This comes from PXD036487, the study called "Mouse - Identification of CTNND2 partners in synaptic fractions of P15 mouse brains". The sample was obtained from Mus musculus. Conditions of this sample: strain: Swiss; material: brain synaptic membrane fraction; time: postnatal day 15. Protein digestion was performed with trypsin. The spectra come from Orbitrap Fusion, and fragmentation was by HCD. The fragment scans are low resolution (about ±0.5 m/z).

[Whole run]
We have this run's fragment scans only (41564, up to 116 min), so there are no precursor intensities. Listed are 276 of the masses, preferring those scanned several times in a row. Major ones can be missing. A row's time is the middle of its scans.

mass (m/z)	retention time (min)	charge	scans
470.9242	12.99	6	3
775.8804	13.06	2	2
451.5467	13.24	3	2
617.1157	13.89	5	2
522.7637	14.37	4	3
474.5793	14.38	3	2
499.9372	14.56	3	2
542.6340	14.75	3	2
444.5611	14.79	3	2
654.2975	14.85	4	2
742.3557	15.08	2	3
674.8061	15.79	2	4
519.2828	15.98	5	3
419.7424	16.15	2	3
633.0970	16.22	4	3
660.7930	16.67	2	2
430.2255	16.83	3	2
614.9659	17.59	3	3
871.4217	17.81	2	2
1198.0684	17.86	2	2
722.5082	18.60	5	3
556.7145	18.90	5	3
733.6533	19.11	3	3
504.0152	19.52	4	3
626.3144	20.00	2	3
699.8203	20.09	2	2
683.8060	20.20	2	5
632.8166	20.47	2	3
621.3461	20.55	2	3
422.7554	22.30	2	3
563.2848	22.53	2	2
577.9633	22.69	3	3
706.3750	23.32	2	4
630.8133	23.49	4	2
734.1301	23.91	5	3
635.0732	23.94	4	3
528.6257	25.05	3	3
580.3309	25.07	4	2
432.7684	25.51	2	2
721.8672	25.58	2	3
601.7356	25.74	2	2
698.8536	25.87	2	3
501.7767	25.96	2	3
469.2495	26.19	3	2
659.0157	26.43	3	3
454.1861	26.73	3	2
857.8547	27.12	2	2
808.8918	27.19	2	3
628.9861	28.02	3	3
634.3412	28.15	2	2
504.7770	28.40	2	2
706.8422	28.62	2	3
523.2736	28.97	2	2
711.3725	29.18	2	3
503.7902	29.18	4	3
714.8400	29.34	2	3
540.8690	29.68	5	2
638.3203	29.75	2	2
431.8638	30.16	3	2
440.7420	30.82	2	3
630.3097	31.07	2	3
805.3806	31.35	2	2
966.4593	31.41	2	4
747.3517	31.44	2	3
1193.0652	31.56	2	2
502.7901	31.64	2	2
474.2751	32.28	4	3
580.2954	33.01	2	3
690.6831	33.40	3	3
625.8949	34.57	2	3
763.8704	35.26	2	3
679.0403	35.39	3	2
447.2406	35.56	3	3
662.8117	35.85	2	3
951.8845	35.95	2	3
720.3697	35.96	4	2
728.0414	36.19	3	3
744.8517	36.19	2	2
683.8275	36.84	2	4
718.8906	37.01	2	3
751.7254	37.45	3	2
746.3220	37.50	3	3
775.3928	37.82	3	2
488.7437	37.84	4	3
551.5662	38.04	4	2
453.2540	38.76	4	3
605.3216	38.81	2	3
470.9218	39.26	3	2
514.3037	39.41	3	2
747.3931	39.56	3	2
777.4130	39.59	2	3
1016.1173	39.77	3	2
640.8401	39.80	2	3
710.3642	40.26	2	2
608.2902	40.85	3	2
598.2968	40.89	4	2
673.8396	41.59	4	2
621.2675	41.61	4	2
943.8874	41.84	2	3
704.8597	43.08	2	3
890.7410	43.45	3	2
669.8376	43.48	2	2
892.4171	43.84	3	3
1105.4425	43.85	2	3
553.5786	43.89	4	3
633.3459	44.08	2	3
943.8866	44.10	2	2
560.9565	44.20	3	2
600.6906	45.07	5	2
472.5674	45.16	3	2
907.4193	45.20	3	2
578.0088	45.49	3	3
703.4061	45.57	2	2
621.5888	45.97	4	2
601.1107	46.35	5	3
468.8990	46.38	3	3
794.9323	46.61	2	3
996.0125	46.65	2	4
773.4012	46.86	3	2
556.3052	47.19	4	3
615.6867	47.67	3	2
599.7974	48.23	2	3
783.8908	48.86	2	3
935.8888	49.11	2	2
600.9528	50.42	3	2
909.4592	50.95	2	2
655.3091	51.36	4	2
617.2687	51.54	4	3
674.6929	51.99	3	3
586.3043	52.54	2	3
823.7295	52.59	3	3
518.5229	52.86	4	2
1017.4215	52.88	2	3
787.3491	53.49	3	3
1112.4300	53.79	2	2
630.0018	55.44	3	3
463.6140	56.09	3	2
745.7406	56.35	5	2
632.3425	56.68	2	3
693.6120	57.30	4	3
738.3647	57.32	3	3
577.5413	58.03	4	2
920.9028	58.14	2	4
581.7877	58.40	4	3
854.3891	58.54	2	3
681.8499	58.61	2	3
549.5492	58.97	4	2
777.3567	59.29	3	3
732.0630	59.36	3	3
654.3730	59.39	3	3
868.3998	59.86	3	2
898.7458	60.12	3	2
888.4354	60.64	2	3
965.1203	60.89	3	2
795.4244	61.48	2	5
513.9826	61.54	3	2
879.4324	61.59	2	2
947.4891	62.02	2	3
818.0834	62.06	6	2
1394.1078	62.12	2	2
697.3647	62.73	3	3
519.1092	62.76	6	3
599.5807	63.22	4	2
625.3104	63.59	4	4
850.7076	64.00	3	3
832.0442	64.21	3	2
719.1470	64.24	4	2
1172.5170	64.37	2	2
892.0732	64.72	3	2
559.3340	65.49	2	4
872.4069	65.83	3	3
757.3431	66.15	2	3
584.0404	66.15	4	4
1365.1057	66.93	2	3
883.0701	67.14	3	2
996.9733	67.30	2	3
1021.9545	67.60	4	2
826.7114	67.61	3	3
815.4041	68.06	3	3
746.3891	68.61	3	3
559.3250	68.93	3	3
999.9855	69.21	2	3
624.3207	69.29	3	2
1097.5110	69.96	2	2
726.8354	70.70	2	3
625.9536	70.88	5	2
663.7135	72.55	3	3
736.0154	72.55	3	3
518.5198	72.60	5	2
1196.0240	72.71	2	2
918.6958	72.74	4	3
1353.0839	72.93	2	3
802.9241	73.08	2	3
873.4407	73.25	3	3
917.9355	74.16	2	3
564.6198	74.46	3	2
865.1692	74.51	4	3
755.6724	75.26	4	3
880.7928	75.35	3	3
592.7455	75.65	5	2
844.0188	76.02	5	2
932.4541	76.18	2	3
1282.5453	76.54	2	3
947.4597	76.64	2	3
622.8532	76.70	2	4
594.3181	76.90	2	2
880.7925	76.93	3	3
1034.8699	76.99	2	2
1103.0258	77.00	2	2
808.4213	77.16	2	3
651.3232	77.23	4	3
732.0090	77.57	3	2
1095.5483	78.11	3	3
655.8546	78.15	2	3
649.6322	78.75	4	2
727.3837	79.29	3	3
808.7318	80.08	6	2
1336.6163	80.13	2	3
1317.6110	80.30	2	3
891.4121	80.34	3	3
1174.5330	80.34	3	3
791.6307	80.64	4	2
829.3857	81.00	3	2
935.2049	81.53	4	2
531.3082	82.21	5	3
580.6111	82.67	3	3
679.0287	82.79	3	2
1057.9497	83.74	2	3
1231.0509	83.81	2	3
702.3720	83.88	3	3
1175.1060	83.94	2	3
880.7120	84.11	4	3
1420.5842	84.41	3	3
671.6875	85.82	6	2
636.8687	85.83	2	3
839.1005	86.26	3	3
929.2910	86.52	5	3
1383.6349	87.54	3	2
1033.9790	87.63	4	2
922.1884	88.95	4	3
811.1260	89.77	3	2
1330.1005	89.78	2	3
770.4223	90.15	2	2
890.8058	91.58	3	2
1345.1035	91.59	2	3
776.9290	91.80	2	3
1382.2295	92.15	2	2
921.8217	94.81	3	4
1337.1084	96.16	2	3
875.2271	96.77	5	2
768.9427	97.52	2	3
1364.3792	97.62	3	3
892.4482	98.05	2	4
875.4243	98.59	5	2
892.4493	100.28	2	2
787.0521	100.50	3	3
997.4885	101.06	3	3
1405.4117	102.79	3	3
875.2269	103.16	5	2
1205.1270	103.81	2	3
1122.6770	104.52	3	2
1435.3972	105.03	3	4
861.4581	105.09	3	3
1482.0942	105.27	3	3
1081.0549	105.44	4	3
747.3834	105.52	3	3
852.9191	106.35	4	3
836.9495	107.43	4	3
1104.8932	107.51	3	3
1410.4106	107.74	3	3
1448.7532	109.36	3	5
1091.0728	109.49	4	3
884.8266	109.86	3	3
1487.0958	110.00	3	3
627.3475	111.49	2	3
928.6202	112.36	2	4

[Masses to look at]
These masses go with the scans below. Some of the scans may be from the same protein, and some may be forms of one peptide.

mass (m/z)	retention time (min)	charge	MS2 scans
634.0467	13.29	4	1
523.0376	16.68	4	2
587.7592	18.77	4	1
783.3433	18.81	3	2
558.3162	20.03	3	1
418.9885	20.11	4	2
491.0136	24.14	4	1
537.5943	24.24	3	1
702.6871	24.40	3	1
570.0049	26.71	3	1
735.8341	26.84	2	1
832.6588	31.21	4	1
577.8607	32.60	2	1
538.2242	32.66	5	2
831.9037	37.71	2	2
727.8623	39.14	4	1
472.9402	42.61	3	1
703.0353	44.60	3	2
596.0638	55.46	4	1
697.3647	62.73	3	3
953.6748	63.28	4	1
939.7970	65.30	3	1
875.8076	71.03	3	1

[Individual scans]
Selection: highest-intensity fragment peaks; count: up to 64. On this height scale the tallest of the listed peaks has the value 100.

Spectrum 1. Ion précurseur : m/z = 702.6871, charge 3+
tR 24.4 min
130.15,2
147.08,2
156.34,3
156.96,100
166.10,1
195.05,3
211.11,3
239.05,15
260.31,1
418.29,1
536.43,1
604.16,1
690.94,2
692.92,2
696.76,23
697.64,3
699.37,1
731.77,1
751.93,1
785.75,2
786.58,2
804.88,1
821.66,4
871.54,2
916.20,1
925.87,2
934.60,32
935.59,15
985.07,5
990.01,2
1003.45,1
Sequence: HTPEAGGSGQRQPAGAWASIK
Probability correct: 90%
From: A-kinase anchor protein 5 (Akap5, D3YVF0)
Peak annotations: {"a_2": 211.11, "b_2": 239.05, "prec-H2O+++": 696.76, "y_17++": 821.66, "b_18-H2O++": 871.54, "y_19++": 934.60, "y_20++": 985.07}

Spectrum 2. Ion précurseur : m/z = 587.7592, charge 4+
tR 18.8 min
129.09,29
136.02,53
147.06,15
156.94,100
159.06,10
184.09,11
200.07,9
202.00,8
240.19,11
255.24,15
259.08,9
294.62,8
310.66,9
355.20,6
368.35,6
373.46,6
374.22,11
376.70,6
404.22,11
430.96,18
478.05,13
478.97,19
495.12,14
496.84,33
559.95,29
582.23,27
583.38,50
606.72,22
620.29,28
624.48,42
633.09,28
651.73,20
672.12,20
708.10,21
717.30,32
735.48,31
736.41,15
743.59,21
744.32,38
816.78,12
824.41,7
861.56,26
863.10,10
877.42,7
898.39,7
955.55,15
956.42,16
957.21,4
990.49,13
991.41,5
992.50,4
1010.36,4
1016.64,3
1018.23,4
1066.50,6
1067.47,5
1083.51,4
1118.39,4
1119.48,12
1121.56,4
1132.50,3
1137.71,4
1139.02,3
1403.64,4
Sequence: QVTRDYDEEEQGYDSEKEK
Probability correct: 99%
From: Serine and arginine-rich splicing factor 11 (Srsf11, E9Q6E5)
Peak annotations: {"y_1-H2O": 129.09, "imm(Y)": 136.02, "y_1": 147.06, "y_5++": 310.66, "y_6++": 368.35, "y_3": 404.22, "b_9-H2O++": 559.95, "y_10++": 606.72, "y_5": 620.29, "b_10-H2O++": 624.48, "y_17+++": 708.10, "y_6": 735.48, "y_6 13C": 736.41, "b_7-NH3": 861.56, "y_7": 898.39, "y_8": 955.55, "b_8-NH3": 990.49, "b_8-NH3 13C": 991.41, "y_16++": 1010.36, "y_9-NH3": 1066.50, "y_9-NH3 13C": 1067.47, "y_9": 1083.51}

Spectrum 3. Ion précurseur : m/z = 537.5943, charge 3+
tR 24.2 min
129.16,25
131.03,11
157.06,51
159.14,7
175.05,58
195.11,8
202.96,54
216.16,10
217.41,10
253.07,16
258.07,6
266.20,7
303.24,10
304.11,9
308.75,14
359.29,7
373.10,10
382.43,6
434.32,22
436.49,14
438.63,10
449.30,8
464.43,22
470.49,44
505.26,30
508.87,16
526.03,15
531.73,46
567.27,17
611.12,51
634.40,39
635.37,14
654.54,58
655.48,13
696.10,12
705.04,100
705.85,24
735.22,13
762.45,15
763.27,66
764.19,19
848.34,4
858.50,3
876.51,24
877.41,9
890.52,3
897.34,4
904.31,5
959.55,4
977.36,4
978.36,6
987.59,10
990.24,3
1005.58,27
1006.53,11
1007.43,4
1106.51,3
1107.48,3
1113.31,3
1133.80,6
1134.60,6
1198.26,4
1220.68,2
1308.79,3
Sequence: SDTSSKEIEEAMKR
Probability correct: 99%
From: Serine and arginine-rich splicing factor 11 (Srsf11, E9Q6E5)
Peak annotations: {"y_1-H2O": 157.06, "y_1 or a_2": 175.05, "b_2": 202.96, "y_4++": 253.07, "y_2": 303.24, "b_7-H2O++": 359.29, "y_6++": 382.43, "y_3": 434.32, "y_7++": 438.63, "y_12+++": 470.49, "y_4": 505.26, "y_13+++": 508.87, "prec-H2O+++": 531.73, "y_9++": 567.27, "y_10++": 611.12, "y_5": 634.40, "y_5 13C": 635.37, "y_11++": 654.54, "y_12-H2O++": 696.10, "y_12++": 705.04, "b_7": 735.22, "y_13++": 762.45, "y_6": 763.27, "y_6 13C": 764.19, "b_8": 848.34, "y_7-H2O": 858.50, "y_7": 876.51, "y_7 13C": 877.41, "b_9-H2O": 959.55, "b_9": 977.36, "y_8": 1005.58, "y_8 13C": 1006.53, "b_10": 1106.51, "y_9": 1133.80, "y_10": 1220.68, "b_12": 1308.79}

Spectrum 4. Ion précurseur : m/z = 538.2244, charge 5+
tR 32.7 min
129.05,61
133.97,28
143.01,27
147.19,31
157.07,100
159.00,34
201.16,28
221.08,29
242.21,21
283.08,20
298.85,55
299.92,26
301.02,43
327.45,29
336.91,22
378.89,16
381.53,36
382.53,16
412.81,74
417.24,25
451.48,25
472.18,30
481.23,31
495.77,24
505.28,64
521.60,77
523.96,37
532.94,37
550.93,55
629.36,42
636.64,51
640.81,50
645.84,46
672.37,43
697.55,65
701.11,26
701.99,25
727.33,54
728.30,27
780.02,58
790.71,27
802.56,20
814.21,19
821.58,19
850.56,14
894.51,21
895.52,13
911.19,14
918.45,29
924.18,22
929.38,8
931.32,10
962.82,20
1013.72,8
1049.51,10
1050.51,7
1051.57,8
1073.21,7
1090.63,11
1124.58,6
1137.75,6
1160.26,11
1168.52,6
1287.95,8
Sequence: GVGDLRESKVNGDDHHEEDMDMSD
Probability correct: 99%
From: Serine and arginine-rich splicing factor 11 (Srsf11, E9Q6E5)
Peak annotations: {"a_2": 129.05, "y_1": 133.97, "b_2": 157.07, "y_2": 221.08, "b_9++": 472.18, "y_18+++ or b_19+++": 697.55, "b_7": 727.33, "b_7 13C": 728.30, "b_15++": 790.71, "b_11-H2O": 1137.75, "b_21++": 1168.52}

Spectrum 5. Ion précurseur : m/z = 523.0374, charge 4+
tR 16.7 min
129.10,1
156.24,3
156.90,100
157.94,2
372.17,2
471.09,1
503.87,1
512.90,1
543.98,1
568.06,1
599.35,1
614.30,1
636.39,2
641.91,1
Sequence: KQKPPEAEVQPEDGALPKK
Probability correct: 60%
From: A-kinase anchor protein 5 (Akap5, D3YVF0), if the peptide is right
Peak annotations: -

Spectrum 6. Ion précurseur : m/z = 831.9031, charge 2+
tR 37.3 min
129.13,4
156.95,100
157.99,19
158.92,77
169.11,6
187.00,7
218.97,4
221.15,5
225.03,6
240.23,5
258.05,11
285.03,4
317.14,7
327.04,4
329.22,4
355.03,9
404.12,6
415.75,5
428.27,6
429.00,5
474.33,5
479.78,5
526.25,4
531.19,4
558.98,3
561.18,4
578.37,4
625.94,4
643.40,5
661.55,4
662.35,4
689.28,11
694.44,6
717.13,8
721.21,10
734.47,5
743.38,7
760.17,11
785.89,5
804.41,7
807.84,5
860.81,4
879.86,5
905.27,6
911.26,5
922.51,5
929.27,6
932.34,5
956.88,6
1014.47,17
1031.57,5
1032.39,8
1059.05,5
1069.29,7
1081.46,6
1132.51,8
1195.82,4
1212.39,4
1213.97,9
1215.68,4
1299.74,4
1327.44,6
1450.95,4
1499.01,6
Sequence: VSAADSTQVDGGTPMVK
Probability correct: 99%
From: Band 4.1-like protein 1 (Epb41l1, Q9Z2H5)
Peak annotations: {"a_2": 158.92, "b_2-H2O": 169.11, "b_2": 187.00, "b_3": 258.05, "b_4": 329.22, "y_4": 474.33, "b_6": 531.19, "y_7": 689.28, "b_8-NH3": 743.38, "b_8": 760.17, "y_8": 804.41, "y_10-NH3 or b_11-NH3": 1014.47, "y_11": 1132.51}

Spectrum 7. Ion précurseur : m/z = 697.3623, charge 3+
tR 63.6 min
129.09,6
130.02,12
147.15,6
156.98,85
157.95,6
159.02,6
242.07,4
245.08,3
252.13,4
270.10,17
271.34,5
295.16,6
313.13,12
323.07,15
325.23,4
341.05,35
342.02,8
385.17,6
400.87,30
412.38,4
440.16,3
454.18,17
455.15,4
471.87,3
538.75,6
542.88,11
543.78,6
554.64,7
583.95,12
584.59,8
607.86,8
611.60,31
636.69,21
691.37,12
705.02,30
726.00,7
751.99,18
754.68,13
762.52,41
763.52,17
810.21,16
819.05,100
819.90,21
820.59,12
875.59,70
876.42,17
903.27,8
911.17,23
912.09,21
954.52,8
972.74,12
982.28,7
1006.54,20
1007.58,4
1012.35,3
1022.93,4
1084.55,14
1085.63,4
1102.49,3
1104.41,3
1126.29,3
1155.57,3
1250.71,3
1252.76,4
Sequence: [-17.0265]-QASALIDRPAPFFERSSSK
Probability correct: 99%
From: Band 4.1-like protein 1 (Epb41l1, Q9Z2H5)
Peak annotations: {"y_1-H2O": 129.09, "y_1-NH3": 130.02, "y_1": 147.15, "a_3": 242.07, "b_3-H2O": 252.13, "b_3": 270.10, "a_4": 313.13, "b_4-H2O": 323.07, "b_4": 341.05, "b_5": 454.18, "b_5 13C": 455.15, "y_9++": 542.88, "y_15+++": 583.95, "y_16+++": 607.86, "y_17+++": 636.69, "prec-H2O+++": 691.37, "y_12++": 705.02, "y_13++": 762.52, "y_14++": 819.05, "y_15++": 875.59, "y_16++": 911.17, "y_17++": 954.52, "b_18++": 972.74, "b_10": 1006.54, "b_10 13C": 1007.58, "y_9": 1084.55, "y_10": 1155.57, "b_12": 1250.71, "y_11": 1252.76}

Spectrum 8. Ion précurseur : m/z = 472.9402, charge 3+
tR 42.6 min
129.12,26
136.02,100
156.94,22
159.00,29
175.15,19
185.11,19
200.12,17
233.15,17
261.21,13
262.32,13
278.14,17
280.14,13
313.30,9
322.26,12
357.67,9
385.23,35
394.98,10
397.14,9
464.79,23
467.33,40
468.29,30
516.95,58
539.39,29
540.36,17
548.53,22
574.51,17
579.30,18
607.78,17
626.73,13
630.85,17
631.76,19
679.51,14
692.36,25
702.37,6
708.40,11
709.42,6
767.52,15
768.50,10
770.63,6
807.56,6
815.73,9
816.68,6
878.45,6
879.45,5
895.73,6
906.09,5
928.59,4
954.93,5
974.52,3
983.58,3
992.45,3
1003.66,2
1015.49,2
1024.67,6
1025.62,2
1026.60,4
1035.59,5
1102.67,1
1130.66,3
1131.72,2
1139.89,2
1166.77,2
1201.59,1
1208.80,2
Sequence: RLDSPRLGLSFR
Probability correct: 99%
From: Breast carcinoma-amplified sequence 1 homolog (Bcas1, Q80YN3)
Peak annotations: {"a_1": 129.12, "b_2++": 136.02, "y_1": 175.15, "y_2": 322.26, "b_3": 385.23, "prec-H2O+++": 467.33, "y_9++": 516.95, "b_10-H2O++": 539.39, "b_10++": 548.53, "y_10++": 574.51, "y_5": 579.30, "y_11++": 630.85, "y_6": 692.36, "b_8-NH3": 878.45, "b_8": 895.73, "y_8-NH3": 928.59, "y_10-NH3": 1130.66, "y_10-NH3 13C": 1131.72}

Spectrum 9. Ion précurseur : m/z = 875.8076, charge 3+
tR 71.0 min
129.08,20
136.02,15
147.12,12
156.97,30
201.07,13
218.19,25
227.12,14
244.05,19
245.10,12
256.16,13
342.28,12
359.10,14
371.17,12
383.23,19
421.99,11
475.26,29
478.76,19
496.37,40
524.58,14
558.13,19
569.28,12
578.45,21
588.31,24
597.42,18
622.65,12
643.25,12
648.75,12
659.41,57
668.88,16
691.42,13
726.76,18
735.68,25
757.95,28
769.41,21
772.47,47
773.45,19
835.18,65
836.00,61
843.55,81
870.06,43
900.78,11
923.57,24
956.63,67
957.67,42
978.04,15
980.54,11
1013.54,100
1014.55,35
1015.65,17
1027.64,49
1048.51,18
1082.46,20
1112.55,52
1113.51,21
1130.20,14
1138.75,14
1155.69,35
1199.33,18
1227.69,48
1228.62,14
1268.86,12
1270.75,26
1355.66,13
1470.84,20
Sequence: RIIITGDEDVDQDQALALAIKEAK
Probability correct: 99%
From: Band 4.1-like protein 1 (Epb41l1, Q9Z2H5)
Peak annotations: {"a_1 or y_1-H2O": 129.08, "y_1": 147.12, "y_2-NH3": 201.07, "y_2": 218.19, "b_3": 383.23, "y_4": 475.26, "y_9++": 478.76, "b_4": 496.37, "y_11++": 578.45, "y_5": 588.31, "b_5": 597.42, "y_6": 659.41, "b_7": 769.41, "y_7": 772.47, "y_7 13C": 773.45, "b_15++": 835.18, "y_8": 843.55, "prec-H2O+++": 870.06, "y_9": 956.63, "y_9 13C": 957.67, "b_9": 1013.54, "b_9 13C": 1014.55, "y_10": 1027.64, "b_10": 1112.55, "b_10 13C": 1113.51, "y_11-NH3": 1138.75, "y_11": 1155.69, "b_11": 1227.69, "b_11 13C": 1228.62, "y_12": 1270.75, "b_12": 1355.66, "b_13": 1470.84}

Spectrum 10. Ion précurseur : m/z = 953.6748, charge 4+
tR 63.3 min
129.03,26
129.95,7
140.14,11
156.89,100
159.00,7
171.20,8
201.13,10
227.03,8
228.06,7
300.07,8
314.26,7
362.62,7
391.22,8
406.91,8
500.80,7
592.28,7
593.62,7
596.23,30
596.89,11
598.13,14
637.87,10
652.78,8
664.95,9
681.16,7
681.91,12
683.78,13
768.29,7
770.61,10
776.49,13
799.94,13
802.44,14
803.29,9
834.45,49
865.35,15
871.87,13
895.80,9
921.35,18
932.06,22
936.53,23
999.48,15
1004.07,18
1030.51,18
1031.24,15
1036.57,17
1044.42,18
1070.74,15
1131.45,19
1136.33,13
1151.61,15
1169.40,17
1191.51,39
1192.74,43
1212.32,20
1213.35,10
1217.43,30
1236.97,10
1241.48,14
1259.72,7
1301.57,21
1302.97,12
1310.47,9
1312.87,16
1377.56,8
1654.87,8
Sequence: DLKGPSSQEDESGGLEDSPDRGACSTPEMPQFESVK picked at isotope +2
Probability correct: 90%
From: Band 4.1-like protein 1 (Epb41l1, Q9Z2H5)
Peak annotations: {"y_1-H2O": 129.03, "a_2": 201.13, "b_6++": 300.07, "y_5-NH3": 592.28, "b_11++": 593.62, "y_10++": 596.23, "b_6": 598.13, "y_7": 834.45, "b_11-NH3": 1169.40, "y_10": 1191.51, "y_22++": 1212.32, "b_25++": 1259.72, "b_26++": 1310.47, "y_25++": 1312.87, "y_26++": 1377.56}

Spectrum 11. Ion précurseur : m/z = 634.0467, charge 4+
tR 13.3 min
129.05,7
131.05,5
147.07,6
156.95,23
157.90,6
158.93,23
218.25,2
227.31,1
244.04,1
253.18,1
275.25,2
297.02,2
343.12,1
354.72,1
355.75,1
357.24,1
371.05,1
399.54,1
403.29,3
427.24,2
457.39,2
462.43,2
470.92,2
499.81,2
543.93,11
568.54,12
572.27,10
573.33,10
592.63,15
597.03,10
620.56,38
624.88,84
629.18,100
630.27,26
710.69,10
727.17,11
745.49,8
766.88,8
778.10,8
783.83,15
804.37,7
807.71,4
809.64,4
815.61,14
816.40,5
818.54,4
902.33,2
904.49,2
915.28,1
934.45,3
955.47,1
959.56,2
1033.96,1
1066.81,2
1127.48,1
Sequence: SALEGQDSNPSSSNSSQDSLHKGAK picked at isotope +2
Probability correct: 90%
From: Liprin-alpha 4 (Ppfia4, B8QI36)
Peak annotations: {"a_2": 131.05, "y_1": 147.07, "b_2": 158.93, "y_2": 218.25, "y_4": 403.29, "b_11++ or y_16+++": 543.93, "prec-H2O++++": 629.18, "y_15++": 766.88, "y_16++ or y_24+++": 815.61}

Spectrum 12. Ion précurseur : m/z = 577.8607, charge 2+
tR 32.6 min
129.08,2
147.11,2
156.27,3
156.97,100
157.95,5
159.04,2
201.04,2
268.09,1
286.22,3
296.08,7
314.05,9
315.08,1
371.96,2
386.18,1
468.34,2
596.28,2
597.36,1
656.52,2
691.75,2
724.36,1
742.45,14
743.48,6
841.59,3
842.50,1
Sequence: [+42.0106]-ASLVPLKEKK
Probability correct: 90%
From: ATP synthase F(0) complex subunit f, mitochondrial (Atp5mf, P56135)
Peak annotations: {"y_1-H2O": 129.08, "y_1": 147.11, "b_2": 201.04, "a_3": 286.22, "b_3-H2O": 296.08, "b_3": 314.05, "y_6": 742.45, "y_6 13C": 743.48, "y_7": 841.59, "y_7 13C": 842.50}

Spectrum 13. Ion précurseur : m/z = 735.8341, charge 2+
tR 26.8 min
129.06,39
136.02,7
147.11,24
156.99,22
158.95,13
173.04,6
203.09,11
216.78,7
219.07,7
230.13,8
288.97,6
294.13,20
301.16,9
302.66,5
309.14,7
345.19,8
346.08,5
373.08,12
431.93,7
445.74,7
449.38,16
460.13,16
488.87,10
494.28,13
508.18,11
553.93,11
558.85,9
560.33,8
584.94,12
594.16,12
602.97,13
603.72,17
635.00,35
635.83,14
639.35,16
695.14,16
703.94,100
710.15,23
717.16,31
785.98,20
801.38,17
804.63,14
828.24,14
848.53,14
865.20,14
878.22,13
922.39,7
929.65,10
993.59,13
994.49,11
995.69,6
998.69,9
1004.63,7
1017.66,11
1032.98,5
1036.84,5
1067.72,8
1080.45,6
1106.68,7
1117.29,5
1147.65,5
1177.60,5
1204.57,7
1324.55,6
Against scan 3, the neutral mass is about 140.11 Da lighter. The peaks in common include scan 3's b_2, b_8 and b_10. Shifted by that mass: that scan's y_3 to 294.13 (y_2 here), y_5 to 494.28 (y_4 here), y_8 to 865.20 (y_7 here), y_9 to 993.59 (y_8 here), y_10 to 1080.45 (y_9 here).
Sequence: SDTSSKEIEEAM[+15.9949]K
Probability correct: 99%
From: Serine and arginine-rich splicing factor 11 (Srsf11, E9Q6E5)
Peak annotations: {"y_1-H2O": 129.06, "y_1": 147.11, "b_2": 203.09, "y_2": 294.13, "b_4-H2O": 373.08, "b_5-H2O": 460.13, "y_4": 494.28, "b_10++": 553.93, "y_11++": 635.00, "b_7-H2O": 717.16, "b_8": 848.53, "y_7": 865.20, "y_8": 993.59, "y_9": 1080.45, "b_10": 1106.68, "b_11": 1177.60, "b_12": 1324.55}

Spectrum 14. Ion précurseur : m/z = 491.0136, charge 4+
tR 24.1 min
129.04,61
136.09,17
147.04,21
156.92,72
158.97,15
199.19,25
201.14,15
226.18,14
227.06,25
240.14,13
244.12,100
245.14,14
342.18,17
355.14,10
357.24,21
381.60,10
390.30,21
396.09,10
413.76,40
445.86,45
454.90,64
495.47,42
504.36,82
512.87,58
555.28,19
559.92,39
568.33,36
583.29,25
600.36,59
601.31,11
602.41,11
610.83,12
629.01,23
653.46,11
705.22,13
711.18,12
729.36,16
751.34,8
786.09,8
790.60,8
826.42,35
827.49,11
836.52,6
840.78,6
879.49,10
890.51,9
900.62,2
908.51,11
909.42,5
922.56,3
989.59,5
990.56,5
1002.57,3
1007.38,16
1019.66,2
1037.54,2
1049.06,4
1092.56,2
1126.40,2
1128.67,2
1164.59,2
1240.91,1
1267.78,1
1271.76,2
Sequence: KQKPPEAEVQPEDGALPK
Probability correct: 99%
From: A-kinase anchor protein 5 (Akap5, D3YVF0)
Peak annotations: {"y_1-H2O or b_2++": 129.04, "y_1": 147.04, "y_2-H2O": 226.18, "y_2-NH3": 227.06, "b_2-NH3": 240.14, "y_2": 244.12, "y_3": 357.24, "b_7++": 390.30, "y_8++": 413.76, "b_8++ or b_12+++": 454.90, "b_9-H2O++": 495.47, "b_9++": 504.36, "b_10++": 568.33, "y_6": 600.36, "y_6 13C": 601.31, "y_7": 729.36, "y_8": 826.42, "y_8 13C": 827.49, "b_8-H2O": 890.51, "b_8": 908.51, "b_8 13C": 909.42, "b_9-H2O": 989.59, "b_9-NH3": 990.56}

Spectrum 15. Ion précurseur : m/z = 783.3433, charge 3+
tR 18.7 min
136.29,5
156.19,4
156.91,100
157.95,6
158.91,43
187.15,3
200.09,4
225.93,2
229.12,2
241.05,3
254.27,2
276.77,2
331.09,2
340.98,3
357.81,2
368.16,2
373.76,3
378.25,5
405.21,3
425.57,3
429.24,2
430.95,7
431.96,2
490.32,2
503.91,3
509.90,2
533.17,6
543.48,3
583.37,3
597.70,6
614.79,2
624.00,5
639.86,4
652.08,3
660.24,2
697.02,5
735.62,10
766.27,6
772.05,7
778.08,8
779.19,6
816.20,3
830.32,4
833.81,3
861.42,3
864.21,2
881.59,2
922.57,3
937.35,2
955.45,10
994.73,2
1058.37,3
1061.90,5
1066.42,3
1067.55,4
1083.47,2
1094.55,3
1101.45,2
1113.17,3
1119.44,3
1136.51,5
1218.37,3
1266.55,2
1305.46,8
Sequence: QVTRDYDEEEQGYDSEKEK
Probability correct: 90%
From: Serine and arginine-rich splicing factor 11 (Srsf11, E9Q6E5)
Peak annotations: {"a_2": 200.09, "y_12++ or y_6": 735.62, "b_7-NH3": 861.42, "y_8-H2O": 937.35, "y_8": 955.45, "y_9": 1083.47, "b_9": 1136.51}

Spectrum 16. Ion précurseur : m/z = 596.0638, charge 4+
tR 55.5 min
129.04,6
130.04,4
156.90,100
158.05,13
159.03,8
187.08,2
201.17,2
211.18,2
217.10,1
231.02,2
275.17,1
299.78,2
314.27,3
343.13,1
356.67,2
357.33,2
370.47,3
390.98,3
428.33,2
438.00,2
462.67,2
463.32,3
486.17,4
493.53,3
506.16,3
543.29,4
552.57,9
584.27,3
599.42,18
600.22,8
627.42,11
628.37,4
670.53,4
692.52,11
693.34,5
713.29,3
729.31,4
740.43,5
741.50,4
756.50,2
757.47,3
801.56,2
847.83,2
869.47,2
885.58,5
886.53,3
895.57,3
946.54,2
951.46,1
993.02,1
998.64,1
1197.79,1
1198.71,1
Sequence: AEVRFHLASADWIEEPVRQK
Probability correct: 99%
From: Large ribosomal subunit protein mL62 (Mrpl58, Q8R035)
Peak annotations: {"b_2": 201.17, "y_5++": 314.27, "b_11++": 599.42, "y_5": 627.42, "y_5 13C": 628.37, "b_12++": 692.52, "y_12++": 729.31, "b_6": 740.43, "y_6": 756.50, "y_7": 885.58, "y_7 13C": 886.53}

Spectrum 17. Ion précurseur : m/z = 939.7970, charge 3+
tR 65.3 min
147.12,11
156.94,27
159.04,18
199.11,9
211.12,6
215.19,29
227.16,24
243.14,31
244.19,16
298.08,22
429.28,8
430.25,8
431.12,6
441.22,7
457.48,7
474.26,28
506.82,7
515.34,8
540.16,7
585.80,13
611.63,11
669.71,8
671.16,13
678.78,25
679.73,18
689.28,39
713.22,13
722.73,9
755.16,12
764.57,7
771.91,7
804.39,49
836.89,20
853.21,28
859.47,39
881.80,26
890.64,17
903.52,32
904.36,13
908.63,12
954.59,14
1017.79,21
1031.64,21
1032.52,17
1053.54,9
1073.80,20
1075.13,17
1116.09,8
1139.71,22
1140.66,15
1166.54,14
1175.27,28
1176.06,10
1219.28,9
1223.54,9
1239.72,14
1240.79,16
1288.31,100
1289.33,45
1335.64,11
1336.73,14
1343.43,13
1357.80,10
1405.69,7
Relative to scan 6, this peptide measures about 1154.58 Da heavier. The peaks in common include that scan's y_4, y_7 and y_8.
Sequence: IEPEAMLQSRVSAADSTQVDGGTPMVK
Probability correct: 99%
From: Band 4.1-like protein 1 (Epb41l1, Q9Z2H5)
Peak annotations: {"y_1": 147.12, "a_2": 215.19, "b_2": 243.14, "a_4": 441.22, "y_4": 474.26, "b_5": 540.16, "b_6 or b_12++": 671.16, "y_20+++": 678.78, "y_7": 689.28, "y_8": 804.39, "y_25+++": 859.47, "y_9": 903.52, "y_9 13C": 904.36, "y_20++": 1017.79, "y_10": 1031.64, "y_10 13C": 1032.52, "y_22++": 1139.71, "y_23++": 1175.27, "y_24++": 1239.72, "y_25++": 1288.31, "y_14": 1405.69}

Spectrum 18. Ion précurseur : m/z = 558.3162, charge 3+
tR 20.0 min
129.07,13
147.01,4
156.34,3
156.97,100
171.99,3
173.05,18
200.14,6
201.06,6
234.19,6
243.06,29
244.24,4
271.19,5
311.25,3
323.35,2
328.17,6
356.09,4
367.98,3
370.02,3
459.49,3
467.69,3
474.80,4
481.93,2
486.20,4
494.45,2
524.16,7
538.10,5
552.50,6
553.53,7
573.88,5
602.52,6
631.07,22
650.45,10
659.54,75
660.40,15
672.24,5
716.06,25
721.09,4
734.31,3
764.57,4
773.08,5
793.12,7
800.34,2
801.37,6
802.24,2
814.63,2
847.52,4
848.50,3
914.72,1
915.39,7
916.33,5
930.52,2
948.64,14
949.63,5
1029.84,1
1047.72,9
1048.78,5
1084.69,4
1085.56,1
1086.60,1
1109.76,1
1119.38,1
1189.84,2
Sequence: AGNLGGGVVTIERSKSK
Probability correct: 99%
From: Large ribosomal subunit protein eL22 (Rpl22, P67984)
Peak annotations: {"b_2": 129.07, "y_2": 234.19, "b_3": 243.06, "b_4": 356.09, "y_8++": 474.80, "y_10++": 573.88, "y_11++": 602.52, "y_12++": 631.07, "y_13-H2O++": 650.45, "y_13++": 659.54, "y_14++": 716.06, "y_15++": 773.08, "y_7": 847.52, "y_7 13C": 848.50, "y_8": 948.64, "y_8 13C": 949.63, "y_9": 1047.72, "y_9 13C": 1048.78}

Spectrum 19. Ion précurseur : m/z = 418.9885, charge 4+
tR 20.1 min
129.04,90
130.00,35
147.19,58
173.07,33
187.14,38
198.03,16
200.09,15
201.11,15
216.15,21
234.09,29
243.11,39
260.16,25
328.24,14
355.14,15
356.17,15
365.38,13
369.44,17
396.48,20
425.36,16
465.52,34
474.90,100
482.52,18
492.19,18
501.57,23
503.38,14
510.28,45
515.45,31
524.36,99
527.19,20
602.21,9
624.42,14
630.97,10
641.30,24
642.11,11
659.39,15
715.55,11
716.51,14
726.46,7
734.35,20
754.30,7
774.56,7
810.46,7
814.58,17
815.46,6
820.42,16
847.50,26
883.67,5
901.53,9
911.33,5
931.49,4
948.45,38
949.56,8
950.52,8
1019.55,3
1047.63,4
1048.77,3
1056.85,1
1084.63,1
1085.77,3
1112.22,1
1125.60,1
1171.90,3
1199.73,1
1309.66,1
Same neutral mass as scan 18, at another charge and at about the same time. Recurring here: that scan's y_2, y_7, y_8, y_8++, y_9, y_11++, y_12++ and y_13++.
Sequence: AGNLGGGVVTIERSKSK
Probability correct: 99%
From: Large ribosomal subunit protein eL22 (Rpl22, P67984)
Peak annotations: {"b_2": 129.04, "y_1": 147.19, "y_2-H2O or y_4-H2O++": 216.15, "y_2": 234.09, "b_3": 243.11, "b_4": 356.17, "y_8++": 474.90, "y_9-H2O++ or y_15+++": 515.45, "y_9++": 524.36, "b_7": 527.19, "y_11++": 602.21, "y_12++": 630.97, "y_13++": 659.39, "y_6": 734.35, "y_7": 847.50, "y_8-NH3": 931.49, "y_8": 948.45, "y_8 13C": 949.56, "y_9": 1047.63, "y_9 13C": 1048.77}

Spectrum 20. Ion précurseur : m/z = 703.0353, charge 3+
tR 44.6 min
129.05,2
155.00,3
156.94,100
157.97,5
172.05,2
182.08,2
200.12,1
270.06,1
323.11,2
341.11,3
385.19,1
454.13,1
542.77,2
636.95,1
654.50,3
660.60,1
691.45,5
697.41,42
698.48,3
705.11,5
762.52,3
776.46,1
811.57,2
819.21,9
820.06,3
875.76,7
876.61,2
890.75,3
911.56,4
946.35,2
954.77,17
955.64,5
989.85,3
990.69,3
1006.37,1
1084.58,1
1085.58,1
Against scan 7, this peptide measures about 17.02 Da heavier. Recurring here: that scan's y_9, y_12++, y_13++, y_14++, y_15++ and y_17++.
Sequence: QASALIDRPAPFFERSSSK
Probability correct: 90%
From: Band 4.1-like protein 1 (Epb41l1, Q9Z2H5)
Peak annotations: {"a_2": 172.05, "b_2": 200.12, "b_4-NH3": 341.11, "prec-H2O+++": 697.41, "y_12++": 705.11, "y_13++": 762.52, "y_14++": 819.21, "y_15++": 875.76, "y_17++": 954.77, "y_18++": 989.85, "y_9": 1084.58}

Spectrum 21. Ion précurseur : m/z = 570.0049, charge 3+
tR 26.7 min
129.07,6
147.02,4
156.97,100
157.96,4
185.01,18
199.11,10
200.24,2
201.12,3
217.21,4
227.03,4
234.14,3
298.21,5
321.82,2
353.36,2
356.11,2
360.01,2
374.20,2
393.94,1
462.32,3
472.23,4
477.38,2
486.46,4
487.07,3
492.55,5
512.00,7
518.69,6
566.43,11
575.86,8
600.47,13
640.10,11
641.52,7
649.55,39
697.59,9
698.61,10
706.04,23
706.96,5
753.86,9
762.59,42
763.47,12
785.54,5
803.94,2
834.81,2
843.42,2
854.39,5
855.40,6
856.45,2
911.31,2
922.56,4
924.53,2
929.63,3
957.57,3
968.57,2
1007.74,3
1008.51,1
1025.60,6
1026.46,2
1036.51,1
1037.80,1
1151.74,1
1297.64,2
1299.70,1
Sequence: AILIFNNHGKPRLSK
Probability correct: 99%
From: AP-3 complex subunit sigma-1 (Ap3s1, Q9DCR2)
Peak annotations: {"y_1-H2O": 129.07, "y_1": 147.02, "a_2": 156.97, "b_2": 185.01, "y_2-NH3": 217.21, "y_2": 234.14, "b_3": 298.21, "y_9++": 518.69, "y_10++": 575.86, "y_5": 600.47, "y_11++": 649.55, "y_12++": 706.04, "y_13-H2O++ or y_13-NH3++": 753.86, "y_13++": 762.59, "y_7": 785.54, "y_8": 922.56, "y_11": 1297.64}

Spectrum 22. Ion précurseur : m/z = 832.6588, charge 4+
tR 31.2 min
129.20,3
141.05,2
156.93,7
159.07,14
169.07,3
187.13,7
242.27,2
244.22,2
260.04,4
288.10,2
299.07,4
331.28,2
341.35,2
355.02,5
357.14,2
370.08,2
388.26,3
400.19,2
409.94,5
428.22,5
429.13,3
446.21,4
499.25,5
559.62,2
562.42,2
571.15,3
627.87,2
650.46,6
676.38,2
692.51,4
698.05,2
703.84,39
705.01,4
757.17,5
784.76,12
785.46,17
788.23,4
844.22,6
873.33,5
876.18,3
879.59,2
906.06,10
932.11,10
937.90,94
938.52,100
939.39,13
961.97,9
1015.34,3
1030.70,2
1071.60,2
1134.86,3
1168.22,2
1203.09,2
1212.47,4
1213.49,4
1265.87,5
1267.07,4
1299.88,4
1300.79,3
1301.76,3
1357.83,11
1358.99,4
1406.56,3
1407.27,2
Sequence: SVTSAAPPSPATTHQHSLEEPSNGIRESAPSGK
Probability correct: 90%
From: A-kinase anchor protein 5 (Akap5, D3YVF0)
Peak annotations: {"y_1-H2O": 129.20, "a_2": 159.07, "b_2-H2O": 169.07, "b_3": 288.10, "b_4-H2O": 357.14, "y_4": 388.26, "b_5-H2O": 428.22, "b_5": 446.21, "b_6-H2O": 499.25, "y_13++": 650.46, "b_21-NH3+++ or b_21-H2O+++": 703.84, "y_17++": 879.59, "y_27-H2O+++": 932.11, "y_27+++": 937.90, "y_28+++": 961.97, "y_24++": 1265.87, "y_26++": 1357.83}

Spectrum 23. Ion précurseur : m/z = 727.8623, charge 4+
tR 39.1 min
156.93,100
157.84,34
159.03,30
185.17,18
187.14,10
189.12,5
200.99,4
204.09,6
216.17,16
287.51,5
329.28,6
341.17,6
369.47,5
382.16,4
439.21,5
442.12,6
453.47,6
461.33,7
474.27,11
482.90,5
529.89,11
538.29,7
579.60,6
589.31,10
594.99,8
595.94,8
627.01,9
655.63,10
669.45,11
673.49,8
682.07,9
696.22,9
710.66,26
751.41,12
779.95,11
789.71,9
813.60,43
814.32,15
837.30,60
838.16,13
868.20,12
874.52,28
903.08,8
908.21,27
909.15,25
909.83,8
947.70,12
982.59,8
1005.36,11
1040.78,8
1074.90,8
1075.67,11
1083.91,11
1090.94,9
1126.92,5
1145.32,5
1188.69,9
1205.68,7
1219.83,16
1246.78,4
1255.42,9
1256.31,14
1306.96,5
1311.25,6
Sequence: ALSQAGEATAGHPEEATVIQAESQAKEGK
Probability correct: 99%
From: A-kinase anchor protein 5 (Akap5, D3YVF0)
Peak annotations: {"b_2": 185.17, "y_2-NH3": 187.14, "y_2": 204.09, "b_4-H2O": 382.16, "b_5-H2O": 453.47, "y_4": 461.33, "y_9++": 474.27, "y_10++": 538.29, "y_11++": 594.99, "y_24+++": 813.60, "y_25+++": 837.30, "y_17++": 908.21, "y_9": 947.70, "y_19++": 1005.36, "y_20++": 1040.78, "y_10": 1075.67, "y_21++": 1090.94, "y_22++": 1126.92, "y_11": 1188.69, "y_24++": 1219.83, "y_25++": 1255.42}

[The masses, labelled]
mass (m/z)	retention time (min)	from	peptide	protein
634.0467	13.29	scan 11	SALEGQDSNPSSSNSSQDSLHKGAK picked at isotope +2	Ppfia4
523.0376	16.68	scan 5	KQKPPEAEVQPEDGALPKK (uncertain)	Akap5, if the peptide is right
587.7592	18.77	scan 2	QVTRDYDEEEQGYDSEKEK	Srsf11
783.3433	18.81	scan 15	QVTRDYDEEEQGYDSEKEK	Srsf11
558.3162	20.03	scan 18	AGNLGGGVVTIERSKSK	Rpl22
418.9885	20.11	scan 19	AGNLGGGVVTIERSKSK	Rpl22
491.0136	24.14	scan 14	KQKPPEAEVQPEDGALPK	Akap5
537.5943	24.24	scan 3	SDTSSKEIEEAMKR	Srsf11
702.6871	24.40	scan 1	HTPEAGGSGQRQPAGAWASIK	Akap5
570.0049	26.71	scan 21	AILIFNNHGKPRLSK	Ap3s1
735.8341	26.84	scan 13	SDTSSKEIEEAM[+15.9949]K	Srsf11
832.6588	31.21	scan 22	SVTSAAPPSPATTHQHSLEEPSNGIRESAPSGK	Akap5
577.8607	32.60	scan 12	[+42.0106]-ASLVPLKEKK	Atp5mf
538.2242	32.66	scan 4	GVGDLRESKVNGDDHHEEDMDMSD	Srsf11
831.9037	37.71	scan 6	VSAADSTQVDGGTPMVK	Epb41l1
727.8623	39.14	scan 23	ALSQAGEATAGHPEEATVIQAESQAKEGK	Akap5
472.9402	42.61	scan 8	RLDSPRLGLSFR	Bcas1
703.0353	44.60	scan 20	QASALIDRPAPFFERSSSK	Epb41l1
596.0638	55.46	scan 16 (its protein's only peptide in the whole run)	AEVRFHLASADWIEEPVRQK	Mrpl58 (rests on one peptide)
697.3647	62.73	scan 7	[-17.0265]-QASALIDRPAPFFERSSSK	Epb41l1
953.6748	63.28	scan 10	DLKGPSSQEDESGGLEDSPDRGACSTPEMPQFESVK picked at isotope +2	Epb41l1
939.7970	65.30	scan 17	IEPEAMLQSRVSAADSTQVDGGTPMVK	Epb41l1
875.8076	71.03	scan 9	RIIITGDEDVDQDQALALAIKEAK	Epb41l1

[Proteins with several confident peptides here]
- Scans 1, 14, 22 and 23: 4 peptides of A-kinase anchor protein 5 (Akap5, D3YVF0). These scans cover residues 61-81, 95-112, 254-286 and 319-347 of its 745 residues. Scan 5 may belong here too.
- Scans 2, 3, 4, 13 and 15: 4 peptides of Serine and arginine-rich splicing factor 11 (Srsf11, E9Q6E5). These scans cover residues 240-253, 448-466 and 488-511 of its 511 residues.
- Scans 6, 7, 9, 10, 17 and 20: 5 peptides of Band 4.1-like protein 1 (Epb41l1, Q9Z2H5). These scans cover residues 405-423, 660-695, 710-736 and 825-848 of its 879 residues.